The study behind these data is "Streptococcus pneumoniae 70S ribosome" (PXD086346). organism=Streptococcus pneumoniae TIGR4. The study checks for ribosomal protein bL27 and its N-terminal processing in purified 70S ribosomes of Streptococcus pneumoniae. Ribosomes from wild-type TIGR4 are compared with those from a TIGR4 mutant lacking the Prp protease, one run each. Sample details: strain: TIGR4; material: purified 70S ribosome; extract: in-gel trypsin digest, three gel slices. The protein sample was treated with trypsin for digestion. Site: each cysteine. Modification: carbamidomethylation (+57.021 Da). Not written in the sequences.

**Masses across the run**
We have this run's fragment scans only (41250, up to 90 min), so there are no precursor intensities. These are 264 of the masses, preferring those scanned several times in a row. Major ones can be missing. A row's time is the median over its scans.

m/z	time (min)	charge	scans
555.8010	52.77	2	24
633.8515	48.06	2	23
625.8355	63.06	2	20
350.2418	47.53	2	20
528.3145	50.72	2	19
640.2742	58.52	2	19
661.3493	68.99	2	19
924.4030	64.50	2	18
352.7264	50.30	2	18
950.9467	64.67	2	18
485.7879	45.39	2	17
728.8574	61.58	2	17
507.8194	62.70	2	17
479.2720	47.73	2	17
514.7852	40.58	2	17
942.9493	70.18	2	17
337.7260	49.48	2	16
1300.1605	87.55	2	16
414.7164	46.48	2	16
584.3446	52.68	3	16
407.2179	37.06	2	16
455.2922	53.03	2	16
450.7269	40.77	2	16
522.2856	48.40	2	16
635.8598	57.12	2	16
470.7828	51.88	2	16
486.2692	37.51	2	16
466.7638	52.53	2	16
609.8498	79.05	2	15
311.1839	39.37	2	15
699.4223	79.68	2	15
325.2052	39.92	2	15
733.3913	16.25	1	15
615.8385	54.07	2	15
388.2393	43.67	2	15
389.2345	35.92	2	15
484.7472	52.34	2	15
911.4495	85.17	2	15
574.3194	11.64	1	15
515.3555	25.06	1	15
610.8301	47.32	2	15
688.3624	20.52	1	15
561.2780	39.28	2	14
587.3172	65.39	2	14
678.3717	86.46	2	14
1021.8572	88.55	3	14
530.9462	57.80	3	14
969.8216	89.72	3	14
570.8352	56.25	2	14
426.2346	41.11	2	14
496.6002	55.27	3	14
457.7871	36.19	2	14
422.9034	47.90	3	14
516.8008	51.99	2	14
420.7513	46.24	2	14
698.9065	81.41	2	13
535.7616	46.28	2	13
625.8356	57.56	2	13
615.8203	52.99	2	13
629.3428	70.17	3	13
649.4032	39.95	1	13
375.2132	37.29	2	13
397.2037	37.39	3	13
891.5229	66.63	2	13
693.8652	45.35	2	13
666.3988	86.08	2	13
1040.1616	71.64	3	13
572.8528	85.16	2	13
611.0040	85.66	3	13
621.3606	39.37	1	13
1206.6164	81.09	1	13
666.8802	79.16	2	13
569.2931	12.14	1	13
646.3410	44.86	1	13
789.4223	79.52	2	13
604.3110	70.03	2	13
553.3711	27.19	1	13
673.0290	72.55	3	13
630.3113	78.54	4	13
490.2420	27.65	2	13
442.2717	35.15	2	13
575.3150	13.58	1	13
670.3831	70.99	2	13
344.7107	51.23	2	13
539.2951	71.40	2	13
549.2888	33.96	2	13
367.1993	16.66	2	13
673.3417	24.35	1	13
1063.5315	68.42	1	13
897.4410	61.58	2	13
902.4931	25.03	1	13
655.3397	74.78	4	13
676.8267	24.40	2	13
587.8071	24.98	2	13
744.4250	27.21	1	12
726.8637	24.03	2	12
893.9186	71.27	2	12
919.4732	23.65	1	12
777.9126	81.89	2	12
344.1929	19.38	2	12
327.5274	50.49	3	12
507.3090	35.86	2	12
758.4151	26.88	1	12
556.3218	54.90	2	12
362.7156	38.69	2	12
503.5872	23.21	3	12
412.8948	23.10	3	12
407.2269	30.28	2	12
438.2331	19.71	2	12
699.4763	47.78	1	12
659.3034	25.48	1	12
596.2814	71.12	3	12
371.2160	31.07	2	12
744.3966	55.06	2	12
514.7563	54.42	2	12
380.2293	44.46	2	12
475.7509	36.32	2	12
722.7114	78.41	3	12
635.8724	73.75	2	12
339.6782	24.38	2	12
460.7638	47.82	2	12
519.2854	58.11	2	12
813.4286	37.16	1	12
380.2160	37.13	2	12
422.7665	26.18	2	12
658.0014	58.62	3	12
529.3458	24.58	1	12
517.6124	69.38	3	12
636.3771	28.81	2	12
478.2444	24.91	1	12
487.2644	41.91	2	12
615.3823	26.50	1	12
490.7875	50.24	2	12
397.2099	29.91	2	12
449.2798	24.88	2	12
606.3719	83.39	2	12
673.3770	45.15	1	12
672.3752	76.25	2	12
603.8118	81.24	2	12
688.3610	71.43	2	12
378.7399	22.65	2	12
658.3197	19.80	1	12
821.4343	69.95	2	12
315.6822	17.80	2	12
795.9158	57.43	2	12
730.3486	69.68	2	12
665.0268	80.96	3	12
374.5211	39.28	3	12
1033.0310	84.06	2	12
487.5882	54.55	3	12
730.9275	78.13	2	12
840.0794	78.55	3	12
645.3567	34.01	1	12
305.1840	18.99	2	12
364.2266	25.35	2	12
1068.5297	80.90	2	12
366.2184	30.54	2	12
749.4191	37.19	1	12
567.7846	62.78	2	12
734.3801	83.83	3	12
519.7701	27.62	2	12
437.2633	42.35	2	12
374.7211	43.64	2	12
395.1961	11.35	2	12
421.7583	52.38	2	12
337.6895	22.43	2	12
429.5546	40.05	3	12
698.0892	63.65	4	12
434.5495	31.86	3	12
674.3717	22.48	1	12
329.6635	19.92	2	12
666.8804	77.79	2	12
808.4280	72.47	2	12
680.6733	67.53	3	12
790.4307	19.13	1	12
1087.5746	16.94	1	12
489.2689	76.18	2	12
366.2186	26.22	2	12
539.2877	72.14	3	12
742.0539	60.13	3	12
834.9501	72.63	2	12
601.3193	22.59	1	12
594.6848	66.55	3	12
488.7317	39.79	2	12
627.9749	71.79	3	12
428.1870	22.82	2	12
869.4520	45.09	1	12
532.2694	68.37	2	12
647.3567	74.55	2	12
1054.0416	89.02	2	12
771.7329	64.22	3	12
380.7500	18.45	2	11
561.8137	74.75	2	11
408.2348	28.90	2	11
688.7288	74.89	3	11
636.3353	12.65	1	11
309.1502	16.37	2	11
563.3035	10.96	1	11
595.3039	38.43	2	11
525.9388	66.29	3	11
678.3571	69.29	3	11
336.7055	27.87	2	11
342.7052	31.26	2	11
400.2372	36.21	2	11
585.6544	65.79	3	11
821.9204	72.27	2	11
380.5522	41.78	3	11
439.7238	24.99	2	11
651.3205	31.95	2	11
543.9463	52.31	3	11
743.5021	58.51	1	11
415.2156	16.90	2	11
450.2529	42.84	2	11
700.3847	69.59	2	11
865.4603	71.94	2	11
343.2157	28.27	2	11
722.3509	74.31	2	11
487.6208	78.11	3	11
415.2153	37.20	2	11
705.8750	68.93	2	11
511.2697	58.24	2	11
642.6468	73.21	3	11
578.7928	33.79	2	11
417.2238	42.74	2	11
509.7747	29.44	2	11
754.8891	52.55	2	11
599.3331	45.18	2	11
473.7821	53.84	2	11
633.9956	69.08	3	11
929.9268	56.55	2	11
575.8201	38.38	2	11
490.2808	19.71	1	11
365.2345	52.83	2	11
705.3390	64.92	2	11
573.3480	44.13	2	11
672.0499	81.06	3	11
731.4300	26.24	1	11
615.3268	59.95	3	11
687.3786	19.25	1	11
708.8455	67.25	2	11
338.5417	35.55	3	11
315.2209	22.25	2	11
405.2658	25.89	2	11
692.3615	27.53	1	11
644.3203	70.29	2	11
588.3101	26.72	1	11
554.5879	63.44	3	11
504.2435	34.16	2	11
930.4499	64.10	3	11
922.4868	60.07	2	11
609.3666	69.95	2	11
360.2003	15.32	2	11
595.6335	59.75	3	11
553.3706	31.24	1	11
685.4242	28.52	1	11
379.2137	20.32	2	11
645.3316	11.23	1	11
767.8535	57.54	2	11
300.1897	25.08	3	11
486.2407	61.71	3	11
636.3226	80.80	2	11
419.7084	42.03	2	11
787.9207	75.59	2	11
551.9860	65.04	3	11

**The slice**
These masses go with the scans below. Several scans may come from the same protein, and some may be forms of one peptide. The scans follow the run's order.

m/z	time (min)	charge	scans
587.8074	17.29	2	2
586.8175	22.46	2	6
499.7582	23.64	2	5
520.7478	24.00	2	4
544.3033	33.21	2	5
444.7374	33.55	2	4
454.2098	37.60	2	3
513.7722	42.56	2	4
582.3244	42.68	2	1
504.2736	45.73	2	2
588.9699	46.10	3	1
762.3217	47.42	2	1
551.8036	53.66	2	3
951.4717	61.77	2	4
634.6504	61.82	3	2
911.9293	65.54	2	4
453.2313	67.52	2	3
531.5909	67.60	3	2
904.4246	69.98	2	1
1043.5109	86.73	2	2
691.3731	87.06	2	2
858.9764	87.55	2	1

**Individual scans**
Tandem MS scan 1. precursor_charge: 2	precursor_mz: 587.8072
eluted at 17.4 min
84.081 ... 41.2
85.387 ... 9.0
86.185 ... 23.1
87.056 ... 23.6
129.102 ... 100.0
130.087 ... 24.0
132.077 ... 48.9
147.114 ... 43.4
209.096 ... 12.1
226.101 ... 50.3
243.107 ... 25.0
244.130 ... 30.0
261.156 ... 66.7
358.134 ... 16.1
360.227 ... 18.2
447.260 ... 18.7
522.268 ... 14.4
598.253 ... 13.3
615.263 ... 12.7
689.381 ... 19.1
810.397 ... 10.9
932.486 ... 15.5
Potential peptides:
- NQDKELSVNK (99%)
Source protein: GTP diphosphokinase (relA, A0A0H2UR16)
Annotated peaks:
129.102	y1-H2O
261.156	y2
147.114	y1
84.081	Imm-K-NH3
244.130	y2-NH3
243.107	b2
130.087	y1-NH3
87.056	a1
689.381	y6
447.260	y4
360.227	y3
358.134	b3
522.268	y9-NH3++
598.253	b5-NH3
615.263	b5

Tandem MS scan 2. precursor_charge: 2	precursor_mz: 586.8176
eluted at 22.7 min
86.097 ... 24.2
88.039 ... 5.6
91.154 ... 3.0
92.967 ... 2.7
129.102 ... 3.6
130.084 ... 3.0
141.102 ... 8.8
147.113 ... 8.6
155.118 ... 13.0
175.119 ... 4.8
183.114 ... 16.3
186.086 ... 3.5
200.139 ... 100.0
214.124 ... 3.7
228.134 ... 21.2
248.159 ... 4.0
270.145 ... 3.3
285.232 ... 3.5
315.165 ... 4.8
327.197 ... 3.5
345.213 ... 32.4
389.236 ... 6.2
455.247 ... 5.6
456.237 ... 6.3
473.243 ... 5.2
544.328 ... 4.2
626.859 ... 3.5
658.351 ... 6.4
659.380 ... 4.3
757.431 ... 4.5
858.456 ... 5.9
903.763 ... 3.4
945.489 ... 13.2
Potential peptides:
- NISTVNAQPTK (99%)
Source protein: GTP diphosphokinase (relA, A0A0H2UR16)
Annotated peaks:
200.139	a2
345.213	y3
86.097	Imm-L/I
228.134	b2
945.489	y9
147.113	y1
658.351	y6
456.237	y4-NH3
858.456	y8
315.165	b3
757.431	y7
248.159	y2
129.102	y1-H2O
327.197	y3-H2O
186.086	int(NA)
130.084	y1-NH3

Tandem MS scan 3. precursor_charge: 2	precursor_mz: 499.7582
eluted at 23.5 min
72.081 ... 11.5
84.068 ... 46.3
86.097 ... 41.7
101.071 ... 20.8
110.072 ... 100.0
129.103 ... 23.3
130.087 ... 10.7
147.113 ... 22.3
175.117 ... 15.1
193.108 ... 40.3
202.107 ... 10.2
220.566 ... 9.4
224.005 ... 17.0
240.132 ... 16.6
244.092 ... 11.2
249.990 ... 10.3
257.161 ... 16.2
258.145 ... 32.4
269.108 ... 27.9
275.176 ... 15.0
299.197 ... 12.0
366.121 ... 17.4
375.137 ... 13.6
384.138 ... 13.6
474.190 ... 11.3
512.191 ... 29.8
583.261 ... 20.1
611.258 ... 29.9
Potential peptides:
- HMDQVLQK (99%)
Source protein: GTP diphosphokinase (relA, A0A0H2UR16)
Annotated peaks:
110.072	Imm-H
86.097	Imm-L/I
258.145	y2-NH3
611.258	b5
512.191	b4
269.108	b2
129.103	y1-H2O
147.113	y1
101.071	Imm-Q
366.121	b3-H2O
257.161	y2-H2O
275.176	y2
375.137	int(MDQ)
384.138	b3
72.081	Imm-V
244.092	int(DQ)
130.087	y1-NH3

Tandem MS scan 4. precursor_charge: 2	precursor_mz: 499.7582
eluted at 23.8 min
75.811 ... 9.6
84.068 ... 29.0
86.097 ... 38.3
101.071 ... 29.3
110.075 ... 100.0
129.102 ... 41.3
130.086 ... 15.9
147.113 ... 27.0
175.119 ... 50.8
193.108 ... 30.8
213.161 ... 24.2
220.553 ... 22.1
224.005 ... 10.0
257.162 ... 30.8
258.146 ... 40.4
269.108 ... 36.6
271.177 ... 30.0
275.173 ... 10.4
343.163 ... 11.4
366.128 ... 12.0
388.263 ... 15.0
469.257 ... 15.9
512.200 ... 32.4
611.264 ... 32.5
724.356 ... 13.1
Same precursor as scan 3 and at about the same time. Shared peaks include that scan's b2, b4, b5, y1 and y2.
Potential peptides:
- HMDQVLQK (99%)
Source protein: GTP diphosphokinase (relA, A0A0H2UR16)
Annotated peaks:
110.075	Imm-H
129.102	y1-H2O
258.146	y2-NH3
86.097	Imm-L/I
269.108	b2
611.264	b5
512.200	b4
257.162	y2-H2O
101.071	Imm-Q
147.113	y1
130.086	y1-NH3
388.263	y3
724.356	b6
366.128	b3-H2O
343.163	int(DQV)
275.173	y2

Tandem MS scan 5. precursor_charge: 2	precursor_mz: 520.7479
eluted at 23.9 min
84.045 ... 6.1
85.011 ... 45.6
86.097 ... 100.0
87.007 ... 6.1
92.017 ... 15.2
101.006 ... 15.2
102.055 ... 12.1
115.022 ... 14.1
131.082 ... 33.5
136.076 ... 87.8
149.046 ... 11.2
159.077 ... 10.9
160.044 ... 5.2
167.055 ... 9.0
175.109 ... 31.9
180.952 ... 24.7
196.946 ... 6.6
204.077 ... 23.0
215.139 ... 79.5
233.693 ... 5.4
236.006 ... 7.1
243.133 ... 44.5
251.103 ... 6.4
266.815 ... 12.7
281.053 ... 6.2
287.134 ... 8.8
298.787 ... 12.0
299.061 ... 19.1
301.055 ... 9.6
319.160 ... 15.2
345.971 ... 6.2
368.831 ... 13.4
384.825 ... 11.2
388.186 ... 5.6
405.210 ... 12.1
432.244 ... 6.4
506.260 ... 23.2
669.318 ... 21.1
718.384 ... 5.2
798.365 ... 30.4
Potential peptides:
- LEEYTTER (99%)
Source protein: GTP diphosphokinase (relA, A0A0H2UR16)
Annotated peaks:
86.097	Imm-L/I
136.076	Imm-Y
215.139	a2
243.133	b2
798.365	y6
506.260	y4
669.318	y5
102.055	Imm-E
405.210	y3
287.134	y2-NH3
84.045	Imm-E-H2O
388.186	y3-NH3

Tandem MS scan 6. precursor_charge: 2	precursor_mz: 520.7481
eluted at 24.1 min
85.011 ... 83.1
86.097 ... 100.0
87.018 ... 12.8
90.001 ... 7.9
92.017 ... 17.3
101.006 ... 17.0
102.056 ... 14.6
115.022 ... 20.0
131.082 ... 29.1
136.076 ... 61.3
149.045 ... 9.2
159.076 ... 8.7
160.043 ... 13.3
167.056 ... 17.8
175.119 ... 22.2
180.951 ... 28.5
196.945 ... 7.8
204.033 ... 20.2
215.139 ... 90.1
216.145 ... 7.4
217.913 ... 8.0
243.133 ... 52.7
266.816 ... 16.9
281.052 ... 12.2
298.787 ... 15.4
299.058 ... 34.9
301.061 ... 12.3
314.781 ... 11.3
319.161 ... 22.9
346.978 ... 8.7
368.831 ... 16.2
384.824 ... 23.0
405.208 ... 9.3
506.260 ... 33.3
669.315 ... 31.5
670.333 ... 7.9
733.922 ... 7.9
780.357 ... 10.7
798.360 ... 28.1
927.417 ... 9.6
The same precursor as scan 5 and at about the same time. Shared peaks include scan 5's b2, y3, y4, y5 and y6.
Potential peptides:
- LEEYTTER (99%)
Source protein: GTP diphosphokinase (relA, A0A0H2UR16)
Annotated peaks:
86.097	Imm-L/I
215.139	a2
136.076	Imm-Y
243.133	b2
506.260	y4
669.315	y5
798.360	y6
175.119	y1
102.056	Imm-E
780.357	y6-H2O
927.417	y7
405.208	y3

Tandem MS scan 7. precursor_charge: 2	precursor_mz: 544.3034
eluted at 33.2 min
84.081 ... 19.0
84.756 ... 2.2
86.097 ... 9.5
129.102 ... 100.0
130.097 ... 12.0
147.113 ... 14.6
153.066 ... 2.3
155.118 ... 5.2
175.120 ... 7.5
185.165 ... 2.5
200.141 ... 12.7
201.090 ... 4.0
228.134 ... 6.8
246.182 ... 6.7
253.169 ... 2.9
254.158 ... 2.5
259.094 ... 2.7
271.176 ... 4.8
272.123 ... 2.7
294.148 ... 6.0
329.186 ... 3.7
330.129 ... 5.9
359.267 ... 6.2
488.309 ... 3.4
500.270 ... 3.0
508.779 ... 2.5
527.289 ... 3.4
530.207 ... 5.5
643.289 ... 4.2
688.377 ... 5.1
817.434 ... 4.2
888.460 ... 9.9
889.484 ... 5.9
Potential peptides:
- AKAEAEELVK (99%)
Source protein: GTP diphosphokinase (relA, A0A0H2UR16)
Annotated peaks:
129.102	y1-H2O
84.081	Imm-K-NH3
147.113	y1
200.141	b2
888.460	y8
86.097	Imm-L/I
246.182	y2
359.267	y3
330.129	int(EAE)
688.377	y6
271.176	b3
817.434	y7
329.186	int(KAE)
488.309	y4
500.270	y9-NH3++
253.169	b3-H2O
272.123	int(AEA)
508.779	y9++

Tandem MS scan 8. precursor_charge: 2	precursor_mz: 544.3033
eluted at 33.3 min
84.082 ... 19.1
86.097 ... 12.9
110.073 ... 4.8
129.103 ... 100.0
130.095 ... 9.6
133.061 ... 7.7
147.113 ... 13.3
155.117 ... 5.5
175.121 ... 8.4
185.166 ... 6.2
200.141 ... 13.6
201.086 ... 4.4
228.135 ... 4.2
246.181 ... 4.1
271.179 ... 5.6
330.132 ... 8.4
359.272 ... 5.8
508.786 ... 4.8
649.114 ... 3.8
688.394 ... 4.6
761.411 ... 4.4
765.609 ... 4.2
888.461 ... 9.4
The same precursor as scan 7 and at about the same time. The peaks in common include scan 7's b2, b3, y1, y2, y3, y8 and y9++.
Potential peptides:
- AKAEAEELVK (99%)
Source protein: GTP diphosphokinase (relA, A0A0H2UR16)
Annotated peaks:
129.103	y1-H2O
84.082	Imm-K-NH3
200.141	b2
147.113	y1
86.097	Imm-L/I
888.461	y8
330.132	int(EAE)
359.272	y3
271.179	b3
508.786	y9++
688.394	y6
246.181	y2

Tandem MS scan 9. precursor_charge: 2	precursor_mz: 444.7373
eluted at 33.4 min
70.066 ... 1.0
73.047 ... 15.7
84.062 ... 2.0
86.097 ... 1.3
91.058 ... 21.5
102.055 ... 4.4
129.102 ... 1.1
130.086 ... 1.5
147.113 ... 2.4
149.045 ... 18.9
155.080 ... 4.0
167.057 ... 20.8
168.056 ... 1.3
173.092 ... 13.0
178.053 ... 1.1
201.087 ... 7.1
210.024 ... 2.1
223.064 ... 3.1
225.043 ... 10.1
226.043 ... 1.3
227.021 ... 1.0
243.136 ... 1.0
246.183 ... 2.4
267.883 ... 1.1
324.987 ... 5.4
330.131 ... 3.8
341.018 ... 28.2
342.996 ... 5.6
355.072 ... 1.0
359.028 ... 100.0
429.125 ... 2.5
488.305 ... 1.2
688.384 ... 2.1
Compared with scan 8, this peptide measures about 199.13 Da lighter. Shared peaks include scan 8's y1, y2 and y6.
Potential peptides:
- AEAEELVK (90%)
Source protein: GTP diphosphokinase (relA, A0A0H2UR16)
Annotated peaks:
173.092	a2
201.087	b2
102.055	Imm-E
147.113	y1
246.183	y2
688.384	y6
130.086	y1-NH3
86.097	Imm-L/I
488.305	y4
129.102	y1-H2O

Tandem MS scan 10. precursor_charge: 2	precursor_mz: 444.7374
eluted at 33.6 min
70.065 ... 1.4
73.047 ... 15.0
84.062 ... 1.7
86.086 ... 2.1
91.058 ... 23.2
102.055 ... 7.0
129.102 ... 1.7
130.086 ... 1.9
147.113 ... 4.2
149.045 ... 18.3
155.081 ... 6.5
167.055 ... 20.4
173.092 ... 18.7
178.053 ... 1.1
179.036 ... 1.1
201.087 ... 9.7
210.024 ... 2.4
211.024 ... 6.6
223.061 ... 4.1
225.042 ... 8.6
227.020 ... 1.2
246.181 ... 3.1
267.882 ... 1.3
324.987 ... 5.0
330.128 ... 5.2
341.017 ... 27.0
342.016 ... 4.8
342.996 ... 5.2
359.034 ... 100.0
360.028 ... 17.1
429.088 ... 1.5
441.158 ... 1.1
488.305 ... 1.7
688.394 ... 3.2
Same precursor as scan 9 and at about the same time. Recurring here: that scan's b2, y1, y2 and y4.
Potential peptides:
- AEAEELVK (90%)
Source protein: GTP diphosphokinase (relA, A0A0H2UR16)
Annotated peaks:
173.092	a2
201.087	b2
102.055	Imm-E
147.113	y1
246.181	y2
130.086	y1-NH3
129.102	y1-H2O
488.305	y4

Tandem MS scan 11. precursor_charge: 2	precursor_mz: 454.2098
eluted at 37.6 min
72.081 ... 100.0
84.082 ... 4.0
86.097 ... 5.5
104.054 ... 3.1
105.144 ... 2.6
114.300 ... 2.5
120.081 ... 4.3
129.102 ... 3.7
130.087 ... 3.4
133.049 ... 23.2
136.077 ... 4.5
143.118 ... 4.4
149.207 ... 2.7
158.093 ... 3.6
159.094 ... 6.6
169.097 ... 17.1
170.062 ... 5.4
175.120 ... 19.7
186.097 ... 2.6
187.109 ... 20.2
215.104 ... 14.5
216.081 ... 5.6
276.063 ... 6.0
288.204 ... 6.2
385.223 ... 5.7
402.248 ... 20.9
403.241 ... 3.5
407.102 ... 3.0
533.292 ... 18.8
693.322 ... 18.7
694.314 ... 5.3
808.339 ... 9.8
Potential peptides:
- VDCMNLR (99%)
Source protein: GTP diphosphokinase (relA, A0A0H2UR16)
Annotated peaks:
72.081	Imm-V
402.248	y3
187.109	a2
175.120	y1
533.292	y4
693.322	y5
215.104	b2
288.204	y2
385.223	y3-NH3
86.097	Imm-L/I
158.093	y1-NH3
104.054	Imm-M

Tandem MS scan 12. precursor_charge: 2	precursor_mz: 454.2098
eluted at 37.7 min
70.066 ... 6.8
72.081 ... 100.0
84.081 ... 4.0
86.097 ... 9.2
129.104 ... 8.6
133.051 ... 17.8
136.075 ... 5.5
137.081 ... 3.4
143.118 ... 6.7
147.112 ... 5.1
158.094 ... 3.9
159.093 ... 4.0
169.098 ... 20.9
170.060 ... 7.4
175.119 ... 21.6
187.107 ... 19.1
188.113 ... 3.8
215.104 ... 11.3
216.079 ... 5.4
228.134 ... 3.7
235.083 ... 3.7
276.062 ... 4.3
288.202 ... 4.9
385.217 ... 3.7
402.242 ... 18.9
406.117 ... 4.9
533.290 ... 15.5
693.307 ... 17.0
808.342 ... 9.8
Same precursor as scan 11 and at about the same time. The peaks in common include that scan's b2, y1, y2, y3, y4 and y5.
Potential peptides:
- VDCMNLR (99%)
Source protein: GTP diphosphokinase (relA, A0A0H2UR16)
Annotated peaks:
72.081	Imm-V
175.119	y1
187.107	a2
402.242	y3
693.307	y5
533.290	y4
215.104	b2
808.342	y6
86.097	Imm-L/I
288.202	y2
276.062	int(DC)
158.094	y1-NH3
228.134	int(NL)
385.217	y3-NH3

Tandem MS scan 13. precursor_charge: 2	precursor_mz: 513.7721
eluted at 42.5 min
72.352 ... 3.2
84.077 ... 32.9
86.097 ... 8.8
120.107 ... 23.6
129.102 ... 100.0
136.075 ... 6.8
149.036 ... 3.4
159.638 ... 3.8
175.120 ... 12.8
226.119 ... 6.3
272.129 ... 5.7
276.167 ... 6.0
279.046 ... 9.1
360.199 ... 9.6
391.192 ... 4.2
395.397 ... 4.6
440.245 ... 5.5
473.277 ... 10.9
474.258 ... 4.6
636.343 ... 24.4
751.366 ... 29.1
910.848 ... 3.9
Potential peptides:
- FKDYIANR (99%)
Source protein: GTP diphosphokinase (relA, A0A0H2UR16)
Annotated peaks:
751.366	y6
636.343	y5
175.120	y1
473.277	y4
360.199	y3
86.097	Imm-L/I
136.075	Imm-Y
276.167	b2
272.129	y2-NH3
440.245	y7++
391.192	b3

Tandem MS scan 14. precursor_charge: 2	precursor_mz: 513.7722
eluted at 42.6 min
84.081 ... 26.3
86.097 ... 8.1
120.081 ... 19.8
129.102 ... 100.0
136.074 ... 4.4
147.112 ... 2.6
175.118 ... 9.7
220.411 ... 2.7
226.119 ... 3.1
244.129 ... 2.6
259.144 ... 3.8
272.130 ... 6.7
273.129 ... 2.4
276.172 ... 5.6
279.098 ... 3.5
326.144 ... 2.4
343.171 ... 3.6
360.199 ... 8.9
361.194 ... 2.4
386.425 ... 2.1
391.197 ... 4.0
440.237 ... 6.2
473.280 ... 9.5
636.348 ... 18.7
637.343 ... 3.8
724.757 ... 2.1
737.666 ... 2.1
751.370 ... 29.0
The same precursor as scan 13 and at about the same time. Recurring here: that scan's b2, b3, y1, y3, y4, y5, y6 and y7++.
Potential peptides:
- FKDYIANR (99%)
Source protein: GTP diphosphokinase (relA, A0A0H2UR16)
Annotated peaks:
751.370	y6
84.081	Imm-K-NH3
120.081	Imm-F
636.348	y5
175.118	y1
473.280	y4
360.199	y3
86.097	Imm-L/I
272.130	y2-NH3
440.237	y7++
276.172	b2
136.074	Imm-Y
391.197	b3
259.144	b2-NH3
343.171	y3-NH3
279.098	int(DY)
244.129	int(KD)

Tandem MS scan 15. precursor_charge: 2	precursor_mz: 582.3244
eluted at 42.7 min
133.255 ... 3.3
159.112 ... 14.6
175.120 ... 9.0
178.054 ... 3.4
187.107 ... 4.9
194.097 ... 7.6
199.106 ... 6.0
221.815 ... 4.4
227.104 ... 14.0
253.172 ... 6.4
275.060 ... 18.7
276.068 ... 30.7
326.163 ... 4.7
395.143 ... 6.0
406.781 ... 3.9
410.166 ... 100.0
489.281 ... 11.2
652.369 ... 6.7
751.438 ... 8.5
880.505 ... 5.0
Potential peptides:
- SVPEVYSVKR (99%)
Source protein: GTP diphosphokinase (relA, A0A0H2UR16)
Annotated peaks:
159.112	a2
489.281	y8++
175.120	y1
751.438	y6
652.369	y5
880.505	y7
187.107	b2

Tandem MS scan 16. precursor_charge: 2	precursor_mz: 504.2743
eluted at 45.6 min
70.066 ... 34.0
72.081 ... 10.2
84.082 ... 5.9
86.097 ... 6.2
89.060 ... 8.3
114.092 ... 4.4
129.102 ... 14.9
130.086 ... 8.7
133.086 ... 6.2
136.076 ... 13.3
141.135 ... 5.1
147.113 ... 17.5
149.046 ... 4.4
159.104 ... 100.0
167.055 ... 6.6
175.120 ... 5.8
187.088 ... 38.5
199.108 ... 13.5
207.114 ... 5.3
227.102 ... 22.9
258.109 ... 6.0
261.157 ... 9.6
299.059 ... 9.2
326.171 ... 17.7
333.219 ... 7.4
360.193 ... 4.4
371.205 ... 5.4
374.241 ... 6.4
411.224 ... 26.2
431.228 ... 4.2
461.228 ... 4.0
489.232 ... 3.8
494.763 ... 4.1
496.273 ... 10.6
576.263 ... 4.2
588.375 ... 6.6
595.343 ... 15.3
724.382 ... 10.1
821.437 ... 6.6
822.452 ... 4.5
Relative to scan 15, the neutral mass is about 156.10 Da lighter. Shifted by that mass, divided by the ion's charge: that scan's y5 to 496.273 (y4 here), y6 to 595.343 (y5 here), y8++ to 411.224 (y7++ here).
Potential peptides:
- SVPEVYSVK (99%)
Source protein: GTP diphosphokinase (relA, A0A0H2UR16)
Annotated peaks:
70.066	Imm-P
411.224	y7++
326.171	int(VPE)
147.113	y1
595.343	y5
129.102	y1-H2O
136.076	Imm-Y
496.273	y4
72.081	Imm-V
724.382	y6
130.086	y1-NH3
333.219	y3
821.437	y7
84.082	Imm-K-NH3
576.263	int(PEVYS)
489.232	int(PEVY)

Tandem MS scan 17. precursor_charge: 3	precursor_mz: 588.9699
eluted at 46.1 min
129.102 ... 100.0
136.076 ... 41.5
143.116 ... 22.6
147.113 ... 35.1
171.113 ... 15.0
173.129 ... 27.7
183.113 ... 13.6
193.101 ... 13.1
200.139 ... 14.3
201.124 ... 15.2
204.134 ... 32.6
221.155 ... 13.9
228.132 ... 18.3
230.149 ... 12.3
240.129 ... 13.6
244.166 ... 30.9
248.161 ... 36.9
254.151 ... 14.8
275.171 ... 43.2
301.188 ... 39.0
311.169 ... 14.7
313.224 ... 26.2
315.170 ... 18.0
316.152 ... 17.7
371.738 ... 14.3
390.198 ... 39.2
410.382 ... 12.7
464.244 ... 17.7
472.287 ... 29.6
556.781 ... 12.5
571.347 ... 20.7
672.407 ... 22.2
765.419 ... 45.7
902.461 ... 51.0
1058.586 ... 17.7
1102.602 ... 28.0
Potential peptides:
- KAN[+0.9840]GYQSIHTTVYGPK (85%)
- none of these (15%)
Source protein: GTP diphosphokinase (relA, A0A0H2UR16)
Annotated peaks:
129.102	y1-H2O
902.461	y8
765.419	y7
136.076	Imm-Y
301.188	y3
147.113	y1
244.166	y2
1102.602	y10
315.170	b3
464.244	y4
200.139	b2
183.113	b2-NH3

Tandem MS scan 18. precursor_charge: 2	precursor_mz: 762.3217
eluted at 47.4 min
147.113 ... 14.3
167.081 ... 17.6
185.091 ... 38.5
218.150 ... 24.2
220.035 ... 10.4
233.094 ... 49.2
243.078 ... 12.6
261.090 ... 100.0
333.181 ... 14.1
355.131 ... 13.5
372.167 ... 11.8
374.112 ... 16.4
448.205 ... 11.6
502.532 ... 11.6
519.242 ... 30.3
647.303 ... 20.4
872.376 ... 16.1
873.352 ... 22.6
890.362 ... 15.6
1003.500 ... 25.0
Potential peptides:
- EMMELQDQADDAK (99%)
Source protein: GTP diphosphokinase (relA, A0A0H2UR16)
Annotated peaks:
261.090	b2
233.094	a2
519.242	y5
218.150	y2
873.352	y8-NH3
647.303	y6
872.376	y8-H2O
147.113	y1
333.181	y3
243.078	b2-H2O
448.205	y4

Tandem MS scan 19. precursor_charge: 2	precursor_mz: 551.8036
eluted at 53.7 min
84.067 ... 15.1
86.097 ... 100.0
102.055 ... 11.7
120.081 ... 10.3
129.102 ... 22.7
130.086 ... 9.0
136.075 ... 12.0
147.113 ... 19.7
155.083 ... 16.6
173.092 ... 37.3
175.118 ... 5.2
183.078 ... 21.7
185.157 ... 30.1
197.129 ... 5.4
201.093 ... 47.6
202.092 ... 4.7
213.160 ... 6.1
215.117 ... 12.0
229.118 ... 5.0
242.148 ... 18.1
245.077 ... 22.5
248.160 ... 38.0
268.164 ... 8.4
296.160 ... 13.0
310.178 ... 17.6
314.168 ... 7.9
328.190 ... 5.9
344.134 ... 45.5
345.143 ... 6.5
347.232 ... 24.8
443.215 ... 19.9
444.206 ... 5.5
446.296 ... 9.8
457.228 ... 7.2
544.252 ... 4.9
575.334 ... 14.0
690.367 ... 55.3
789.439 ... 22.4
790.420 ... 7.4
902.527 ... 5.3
Potential peptides:
- EALVDEVVTK (99%)
Source protein: GTP diphosphokinase (relA, A0A0H2UR16)
Annotated peaks:
86.097	Imm-L/I
690.367	y6
248.160	y2
173.092	a2
347.232	y3
129.102	y1-H2O
245.077	int(DE)
789.439	y7
183.078	b2-H2O
443.215	int(VDEV)
147.113	y1
575.334	y5
296.160	b3-H2O
102.055	a1
446.296	y4
130.086	y1-NH3
314.168	b3
457.228	int(LVDE)
213.160	int(LV)
902.527	y8
229.118	int(EV)

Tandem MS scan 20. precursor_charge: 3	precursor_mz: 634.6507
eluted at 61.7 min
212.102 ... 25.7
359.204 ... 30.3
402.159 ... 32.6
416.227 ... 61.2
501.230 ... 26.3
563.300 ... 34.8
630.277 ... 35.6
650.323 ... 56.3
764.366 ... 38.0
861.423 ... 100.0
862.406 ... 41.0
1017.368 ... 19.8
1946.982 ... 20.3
Potential peptides:
- TGDQVEIIANPNSFGPSR (99%)
Source protein: GTP diphosphokinase (relA, A0A0H2UR16)
Annotated peaks:
861.423	y8
416.227	y4
650.323	y6
764.366	y7
630.277	b6
563.300	y5
402.159	b4
359.204	y3
501.230	b5
212.102	int(NP)

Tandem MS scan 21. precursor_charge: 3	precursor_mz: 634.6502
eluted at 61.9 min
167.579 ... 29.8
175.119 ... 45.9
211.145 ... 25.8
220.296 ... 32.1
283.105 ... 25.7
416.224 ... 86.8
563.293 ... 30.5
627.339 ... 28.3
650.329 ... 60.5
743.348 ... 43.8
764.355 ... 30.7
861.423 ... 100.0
The same precursor as scan 20 and at about the same time. Recurring here: that scan's y4, y5, y6, y7 and y8.
Potential peptides:
- TGDQVEIIANPNSFGPSR (90%)
Source protein: GTP diphosphokinase (relA, A0A0H2UR16)
Annotated peaks:
861.423	y8
416.224	y4
650.329	y6
175.119	y1
743.348	b7
764.355	y7
563.293	y5

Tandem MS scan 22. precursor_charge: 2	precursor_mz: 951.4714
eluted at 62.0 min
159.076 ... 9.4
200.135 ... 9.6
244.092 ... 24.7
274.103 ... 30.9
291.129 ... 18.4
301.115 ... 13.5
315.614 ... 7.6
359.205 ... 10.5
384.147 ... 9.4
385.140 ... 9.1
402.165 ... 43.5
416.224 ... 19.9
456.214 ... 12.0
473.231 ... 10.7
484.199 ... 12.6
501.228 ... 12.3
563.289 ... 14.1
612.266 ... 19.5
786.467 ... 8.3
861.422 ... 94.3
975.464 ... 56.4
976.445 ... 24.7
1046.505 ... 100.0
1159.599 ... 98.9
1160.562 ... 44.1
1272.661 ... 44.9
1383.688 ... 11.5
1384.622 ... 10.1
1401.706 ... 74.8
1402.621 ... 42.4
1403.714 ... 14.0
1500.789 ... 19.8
Same neutral mass as scan 21, at another charge and at about the same time. The peaks in common include scan 21's y4, y5 and y8.
Potential peptides:
- TGDQVEIIANPNSFGPSR (99%)
Source protein: GTP diphosphokinase (relA, A0A0H2UR16)
Annotated peaks:
1046.505	y10
1159.599	y11
861.422	y8
1401.706	y13
975.464	y9
1272.661	y12
402.165	b4
274.103	b3
244.092	int(DQ)
416.224	y4
1500.789	y14
612.266	b6-H2O
563.289	y5
301.115	int(GDQ)
484.199	b5-NH3
501.228	b5
1383.688	y13-H2O
473.231	a5
359.205	y3
159.076	b2
384.147	b4-H2O
385.140	b4-NH3

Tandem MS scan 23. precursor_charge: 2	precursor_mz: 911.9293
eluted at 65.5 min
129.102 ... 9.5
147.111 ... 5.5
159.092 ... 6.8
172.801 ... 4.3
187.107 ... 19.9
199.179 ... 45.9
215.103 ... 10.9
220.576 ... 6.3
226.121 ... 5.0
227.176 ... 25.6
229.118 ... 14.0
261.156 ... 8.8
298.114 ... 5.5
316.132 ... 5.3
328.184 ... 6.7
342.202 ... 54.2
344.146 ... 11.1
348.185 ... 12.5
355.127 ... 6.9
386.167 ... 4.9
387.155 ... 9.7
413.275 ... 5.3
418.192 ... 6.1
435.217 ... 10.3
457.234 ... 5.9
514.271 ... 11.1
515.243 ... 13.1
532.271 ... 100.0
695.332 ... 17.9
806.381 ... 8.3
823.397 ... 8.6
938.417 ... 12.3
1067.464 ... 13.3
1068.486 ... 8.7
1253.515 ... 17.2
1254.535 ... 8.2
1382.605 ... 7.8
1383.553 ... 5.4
Potential peptides:
- LLDVEWEDQYPSSNK (99%)
Source protein: GTP diphosphokinase (relA, A0A0H2UR16)
Annotated peaks:
532.271	y5
342.202	b3
199.179	a2
227.176	b2
187.107	int(DV-CO)
695.332	y6
229.118	int(LD)
1067.464	y9
515.243	y5-NH3
348.185	y3
938.417	y8
344.146	int(DVE)
514.271	y5-H2O
215.103	int(DV)
435.217	y4
129.102	y1-H2O
261.156	y2
823.397	y7
806.381	y7-NH3
1382.605	y11
159.092	Imm-W
328.184	int(LDV)
418.192	y4-NH3
147.111	y1
386.167	int(PSSN)

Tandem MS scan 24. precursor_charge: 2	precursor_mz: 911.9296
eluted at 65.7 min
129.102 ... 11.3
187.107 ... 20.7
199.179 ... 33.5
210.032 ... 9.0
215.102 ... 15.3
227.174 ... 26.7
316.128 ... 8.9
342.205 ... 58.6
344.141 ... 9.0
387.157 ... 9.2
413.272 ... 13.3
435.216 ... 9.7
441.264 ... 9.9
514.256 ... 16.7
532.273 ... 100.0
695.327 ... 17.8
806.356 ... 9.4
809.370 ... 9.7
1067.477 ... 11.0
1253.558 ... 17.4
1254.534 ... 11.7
Same precursor as scan 23 and at about the same time. The peaks in common include scan 23's b2, b3, y4, y5, y6 and y9.
Potential peptides:
- LLDVEWEDQYPSSNK (99%)
Source protein: GTP diphosphokinase (relA, A0A0H2UR16)
Annotated peaks:
532.273	y5
342.205	b3
199.179	a2
227.174	b2
187.107	int(DV-CO)
695.327	y6
1253.558	y10
514.256	y5-H2O
215.102	int(DV)
413.272	a4
129.102	y1-H2O
1067.477	y9
441.264	b4
435.216	y4
806.356	y7-NH3
316.128	int(EW)

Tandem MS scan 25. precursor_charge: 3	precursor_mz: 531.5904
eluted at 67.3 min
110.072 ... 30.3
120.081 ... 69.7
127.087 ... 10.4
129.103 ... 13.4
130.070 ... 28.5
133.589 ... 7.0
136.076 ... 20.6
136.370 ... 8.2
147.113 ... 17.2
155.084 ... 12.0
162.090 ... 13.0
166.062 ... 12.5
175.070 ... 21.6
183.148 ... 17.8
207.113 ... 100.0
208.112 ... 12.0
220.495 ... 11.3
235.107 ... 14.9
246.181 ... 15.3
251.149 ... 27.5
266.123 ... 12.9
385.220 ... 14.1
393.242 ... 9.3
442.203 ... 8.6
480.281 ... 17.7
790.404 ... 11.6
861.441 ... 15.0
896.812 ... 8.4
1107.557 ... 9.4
Potential peptides:
- DSGPIDFAYEIHTK (90%)
Source protein: GTP diphosphokinase (relA, A0A0H2UR16)
Annotated peaks:
120.081	Imm-F
110.072	Imm-H
175.070	a2
136.076	Imm-Y
147.113	y1
861.441	y7
385.220	y3
129.103	y1-H2O
790.404	y6

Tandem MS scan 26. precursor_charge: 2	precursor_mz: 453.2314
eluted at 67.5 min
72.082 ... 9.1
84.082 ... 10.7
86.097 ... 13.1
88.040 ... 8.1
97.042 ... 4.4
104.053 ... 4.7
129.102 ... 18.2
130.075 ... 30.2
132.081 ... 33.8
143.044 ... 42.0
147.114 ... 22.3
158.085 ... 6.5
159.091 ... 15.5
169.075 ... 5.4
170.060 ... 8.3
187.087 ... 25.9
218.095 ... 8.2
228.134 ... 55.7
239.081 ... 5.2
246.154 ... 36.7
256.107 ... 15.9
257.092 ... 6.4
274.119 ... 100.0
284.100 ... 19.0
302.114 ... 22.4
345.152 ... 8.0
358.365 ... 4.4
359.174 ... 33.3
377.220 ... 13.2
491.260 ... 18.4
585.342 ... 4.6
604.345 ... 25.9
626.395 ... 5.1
Potential peptides:
- DWLNMVK (95%)
Source protein: GTP diphosphokinase (relA, A0A0H2UR16)
Annotated peaks:
274.119	a2
228.134	int(LN)
359.174	int(LNM)
604.345	y5
302.114	b2
147.114	y1
284.100	b2-H2O
491.260	y4
129.102	y1-H2O
159.091	Imm-W
377.220	y3
86.097	Imm-L/I
84.082	Imm-K-NH3
72.082	Imm-V
88.040	a1
104.053	Imm-M

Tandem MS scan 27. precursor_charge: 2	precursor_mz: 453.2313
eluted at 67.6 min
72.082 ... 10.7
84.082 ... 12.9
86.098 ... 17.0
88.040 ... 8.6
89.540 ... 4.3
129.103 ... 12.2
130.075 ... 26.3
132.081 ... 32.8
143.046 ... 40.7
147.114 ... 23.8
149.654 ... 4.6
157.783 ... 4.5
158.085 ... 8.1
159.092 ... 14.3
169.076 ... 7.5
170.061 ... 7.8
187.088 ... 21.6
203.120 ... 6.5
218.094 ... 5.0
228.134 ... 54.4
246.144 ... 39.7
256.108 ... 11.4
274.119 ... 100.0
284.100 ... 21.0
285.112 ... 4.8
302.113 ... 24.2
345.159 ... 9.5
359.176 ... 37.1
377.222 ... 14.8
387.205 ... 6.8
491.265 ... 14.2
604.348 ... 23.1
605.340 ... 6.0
Same precursor as scan 26 and at about the same time. The peaks in common include that scan's b2, y1, y3, y4 and y5.
Potential peptides:
- DWLNMVK (98%)
Source protein: GTP diphosphokinase (relA, A0A0H2UR16)
Annotated peaks:
274.119	a2
228.134	int(LN)
359.176	int(LNM)
302.113	b2
147.114	y1
604.348	y5
284.100	b2-H2O
86.098	Imm-L/I
377.222	y3
159.092	Imm-W
491.265	y4
84.082	Imm-K-NH3
129.103	y1-H2O
72.082	Imm-V
345.159	int(NMV)
88.040	a1
387.205	a3

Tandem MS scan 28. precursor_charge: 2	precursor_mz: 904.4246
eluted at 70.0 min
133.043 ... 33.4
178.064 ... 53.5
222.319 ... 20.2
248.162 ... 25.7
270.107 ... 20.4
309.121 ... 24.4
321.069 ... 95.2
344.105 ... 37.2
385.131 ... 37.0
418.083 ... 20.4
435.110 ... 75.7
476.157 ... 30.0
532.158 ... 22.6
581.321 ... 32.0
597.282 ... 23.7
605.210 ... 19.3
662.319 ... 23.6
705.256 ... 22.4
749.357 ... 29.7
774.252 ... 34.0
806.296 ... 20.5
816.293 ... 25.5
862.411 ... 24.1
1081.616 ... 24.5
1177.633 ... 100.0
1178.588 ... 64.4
Potential peptides:
- CCNPVPGDDIVGYITK (90%)
Source protein: GTP diphosphokinase (relA, A0A0H2UR16)
Annotated peaks:
1177.633	y11
321.069	b2
435.110	b3
133.043	a1
581.321	y5
248.162	y2
532.158	b4
270.107	int(PGD)
418.083	b3-NH3

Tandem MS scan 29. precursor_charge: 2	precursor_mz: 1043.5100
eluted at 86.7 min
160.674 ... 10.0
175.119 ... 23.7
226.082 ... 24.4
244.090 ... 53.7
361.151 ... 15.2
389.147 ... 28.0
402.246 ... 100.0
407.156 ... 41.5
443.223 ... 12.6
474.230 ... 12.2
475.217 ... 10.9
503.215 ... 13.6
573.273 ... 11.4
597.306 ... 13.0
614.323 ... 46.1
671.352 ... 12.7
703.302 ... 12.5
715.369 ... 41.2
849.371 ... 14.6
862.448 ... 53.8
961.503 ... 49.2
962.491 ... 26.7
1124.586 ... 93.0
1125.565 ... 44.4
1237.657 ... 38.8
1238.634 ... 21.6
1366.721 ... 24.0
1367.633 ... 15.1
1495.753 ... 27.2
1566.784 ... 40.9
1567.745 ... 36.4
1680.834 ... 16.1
Potential peptides:
- ENYLAEEIYVFTPDGAVR (99%)
Source protein: GTP diphosphokinase (relA, A0A0H2UR16)
Annotated peaks:
402.246	y4
1124.586	y10
862.448	y8
244.090	b2
961.503	y9
614.323	y6
407.156	b3
715.369	y7
1566.784	y14
1237.657	y11
389.147	b3-H2O
1495.753	y13
226.082	b2-H2O
1366.721	y12
175.119	y1
849.371	b7
503.215	b4-NH3
597.306	y6-NH3
703.302	b6-NH3
573.273	b5-H2O

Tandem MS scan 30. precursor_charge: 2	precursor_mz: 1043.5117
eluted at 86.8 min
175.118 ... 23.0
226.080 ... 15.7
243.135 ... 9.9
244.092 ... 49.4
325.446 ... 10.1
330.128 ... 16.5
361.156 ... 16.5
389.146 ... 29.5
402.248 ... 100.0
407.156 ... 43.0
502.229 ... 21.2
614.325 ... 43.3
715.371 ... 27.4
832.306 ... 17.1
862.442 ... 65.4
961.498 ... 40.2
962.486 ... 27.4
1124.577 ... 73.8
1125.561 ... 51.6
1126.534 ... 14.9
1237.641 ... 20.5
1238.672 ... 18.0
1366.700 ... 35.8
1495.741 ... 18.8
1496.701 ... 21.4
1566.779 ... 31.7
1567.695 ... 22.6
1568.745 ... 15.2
The same precursor as scan 29 and at about the same time. The peaks in common include that scan's y6, y7, y8, y9, y10, y12, y13 and y14.
Potential peptides:
- ENYLAEEIYVFTPDGAVR (99%)
Source protein: GTP diphosphokinase (relA, A0A0H2UR16)
Annotated peaks:
402.248	y4
1124.577	y10
862.442	y8
244.092	b2
614.325	y6
407.156	b3
961.498	y9
1366.700	y12
1566.779	y14
389.146	b3-H2O
715.371	y7
175.118	y1
502.229	b4-H2O
1495.741	y13
330.128	int(AEE)
226.080	b2-H2O
243.135	int(EI)

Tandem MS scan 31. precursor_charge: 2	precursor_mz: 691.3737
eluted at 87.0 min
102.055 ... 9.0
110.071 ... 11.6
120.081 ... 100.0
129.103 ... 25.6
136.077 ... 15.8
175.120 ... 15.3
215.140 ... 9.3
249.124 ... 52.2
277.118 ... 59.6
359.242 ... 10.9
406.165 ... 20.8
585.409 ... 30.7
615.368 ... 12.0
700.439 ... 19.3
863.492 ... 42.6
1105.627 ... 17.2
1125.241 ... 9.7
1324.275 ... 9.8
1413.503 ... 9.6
Potential peptides:
- FEEIYDLIAIR (99%)
Source protein: GTP diphosphokinase (relA, A0A0H2UR16)
Annotated peaks:
120.081	Imm-F
277.118	b2
249.124	a2
863.492	y7
585.409	y5
406.165	b3
700.439	y6
1105.627	y9
136.077	Imm-Y
175.120	y1
359.242	y3
102.055	Imm-E

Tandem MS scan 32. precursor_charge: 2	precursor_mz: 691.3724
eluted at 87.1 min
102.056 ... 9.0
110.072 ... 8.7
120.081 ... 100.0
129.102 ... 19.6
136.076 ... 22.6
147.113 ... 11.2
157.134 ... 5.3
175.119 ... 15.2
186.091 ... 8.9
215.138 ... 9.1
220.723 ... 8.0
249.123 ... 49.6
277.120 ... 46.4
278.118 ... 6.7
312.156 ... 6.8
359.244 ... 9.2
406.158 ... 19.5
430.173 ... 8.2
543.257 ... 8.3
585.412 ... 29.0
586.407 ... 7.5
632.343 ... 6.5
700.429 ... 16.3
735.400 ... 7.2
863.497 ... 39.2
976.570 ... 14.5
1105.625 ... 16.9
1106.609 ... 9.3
The same precursor as scan 31 and at about the same time. Recurring here: that scan's b2, b3, y1, y3, y5, y6, y7 and y9.
Potential peptides:
- FEEIYDLIAIR (99%)
Source protein: GTP diphosphokinase (relA, A0A0H2UR16)
Annotated peaks:
120.081	Imm-F
249.123	a2
277.120	b2
863.497	y7
585.412	y5
136.076	Imm-Y
406.158	b3
1105.625	y9
700.429	y6
175.119	y1
976.570	y8
359.244	y3
102.056	Imm-E

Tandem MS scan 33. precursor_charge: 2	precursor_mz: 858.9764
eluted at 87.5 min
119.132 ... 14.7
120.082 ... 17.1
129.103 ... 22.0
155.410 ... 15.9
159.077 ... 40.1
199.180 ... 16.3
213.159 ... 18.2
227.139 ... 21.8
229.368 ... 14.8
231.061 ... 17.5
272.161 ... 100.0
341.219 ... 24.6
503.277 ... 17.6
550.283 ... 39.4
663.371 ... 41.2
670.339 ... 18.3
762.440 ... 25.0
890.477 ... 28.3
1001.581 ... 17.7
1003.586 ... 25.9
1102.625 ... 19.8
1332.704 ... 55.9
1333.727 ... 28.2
Potential peptides:
- TGLLN[+0.9840]DVLQVLSNTTK (90%)
Source protein: GTP diphosphokinase (relA, A0A0H2UR16)
Annotated peaks:
272.161	b3
1332.704	y12
663.371	y6
159.077	b2
550.283	y5
890.477	y8
1003.586	y9
762.440	y7
341.219	int(VLQ)
129.103	y1-H2O
1102.625	y10
213.159	int(VL)
231.061	int(N[+0.9840]D)

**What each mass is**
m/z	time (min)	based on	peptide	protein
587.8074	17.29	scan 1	NQDKELSVNK	relA
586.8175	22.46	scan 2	NISTVNAQPTK	relA
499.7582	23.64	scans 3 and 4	HMDQVLQK	relA
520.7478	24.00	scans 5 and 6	LEEYTTER	relA
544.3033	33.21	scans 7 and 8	AKAEAEELVK	relA
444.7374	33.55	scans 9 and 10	AEAEELVK	relA
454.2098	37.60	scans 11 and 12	VDCMNLR	relA
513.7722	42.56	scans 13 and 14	FKDYIANR	relA
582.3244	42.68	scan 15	SVPEVYSVKR	relA
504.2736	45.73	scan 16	SVPEVYSVK	relA
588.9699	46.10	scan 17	KAN[+0.9840]GYQSIHTTVYGPK	relA
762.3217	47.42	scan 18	EMMELQDQADDAK	relA
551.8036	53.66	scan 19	EALVDEVVTK	relA
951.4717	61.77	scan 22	TGDQVEIIANPNSFGPSR	relA
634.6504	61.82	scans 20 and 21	TGDQVEIIANPNSFGPSR	relA
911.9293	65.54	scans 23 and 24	LLDVEWEDQYPSSNK	relA
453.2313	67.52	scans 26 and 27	DWLNMVK	relA
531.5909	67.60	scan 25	DSGPIDFAYEIHTK	relA
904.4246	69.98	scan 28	CCNPVPGDDIVGYITK	relA
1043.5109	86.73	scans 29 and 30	ENYLAEEIYVFTPDGAVR	relA
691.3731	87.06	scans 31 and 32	FEEIYDLIAIR	relA
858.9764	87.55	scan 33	TGLLN[+0.9840]DVLQVLSNTTK	relA

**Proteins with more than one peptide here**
- Scans 1, 2, 3, 4, 5, 6, 7, 8, 9, 10, 11, 12, 13, 14, 15, 16, 17, 18, 19, 20, 21, 22, 23, 24, 25, 26, 27, 28, 29, 30, 31, 32 and 33: 21 peptides of GTP diphosphokinase (relA, A0A0H2UR16). These scans cover residues 215-232, 259-269, 296-319, 367-379, 387-404, 409-422, 445-469, 483-492, 516-523, 563-572, 607-622, 631-637, 646-660, 674-700 and 728-737 of its 740 residues.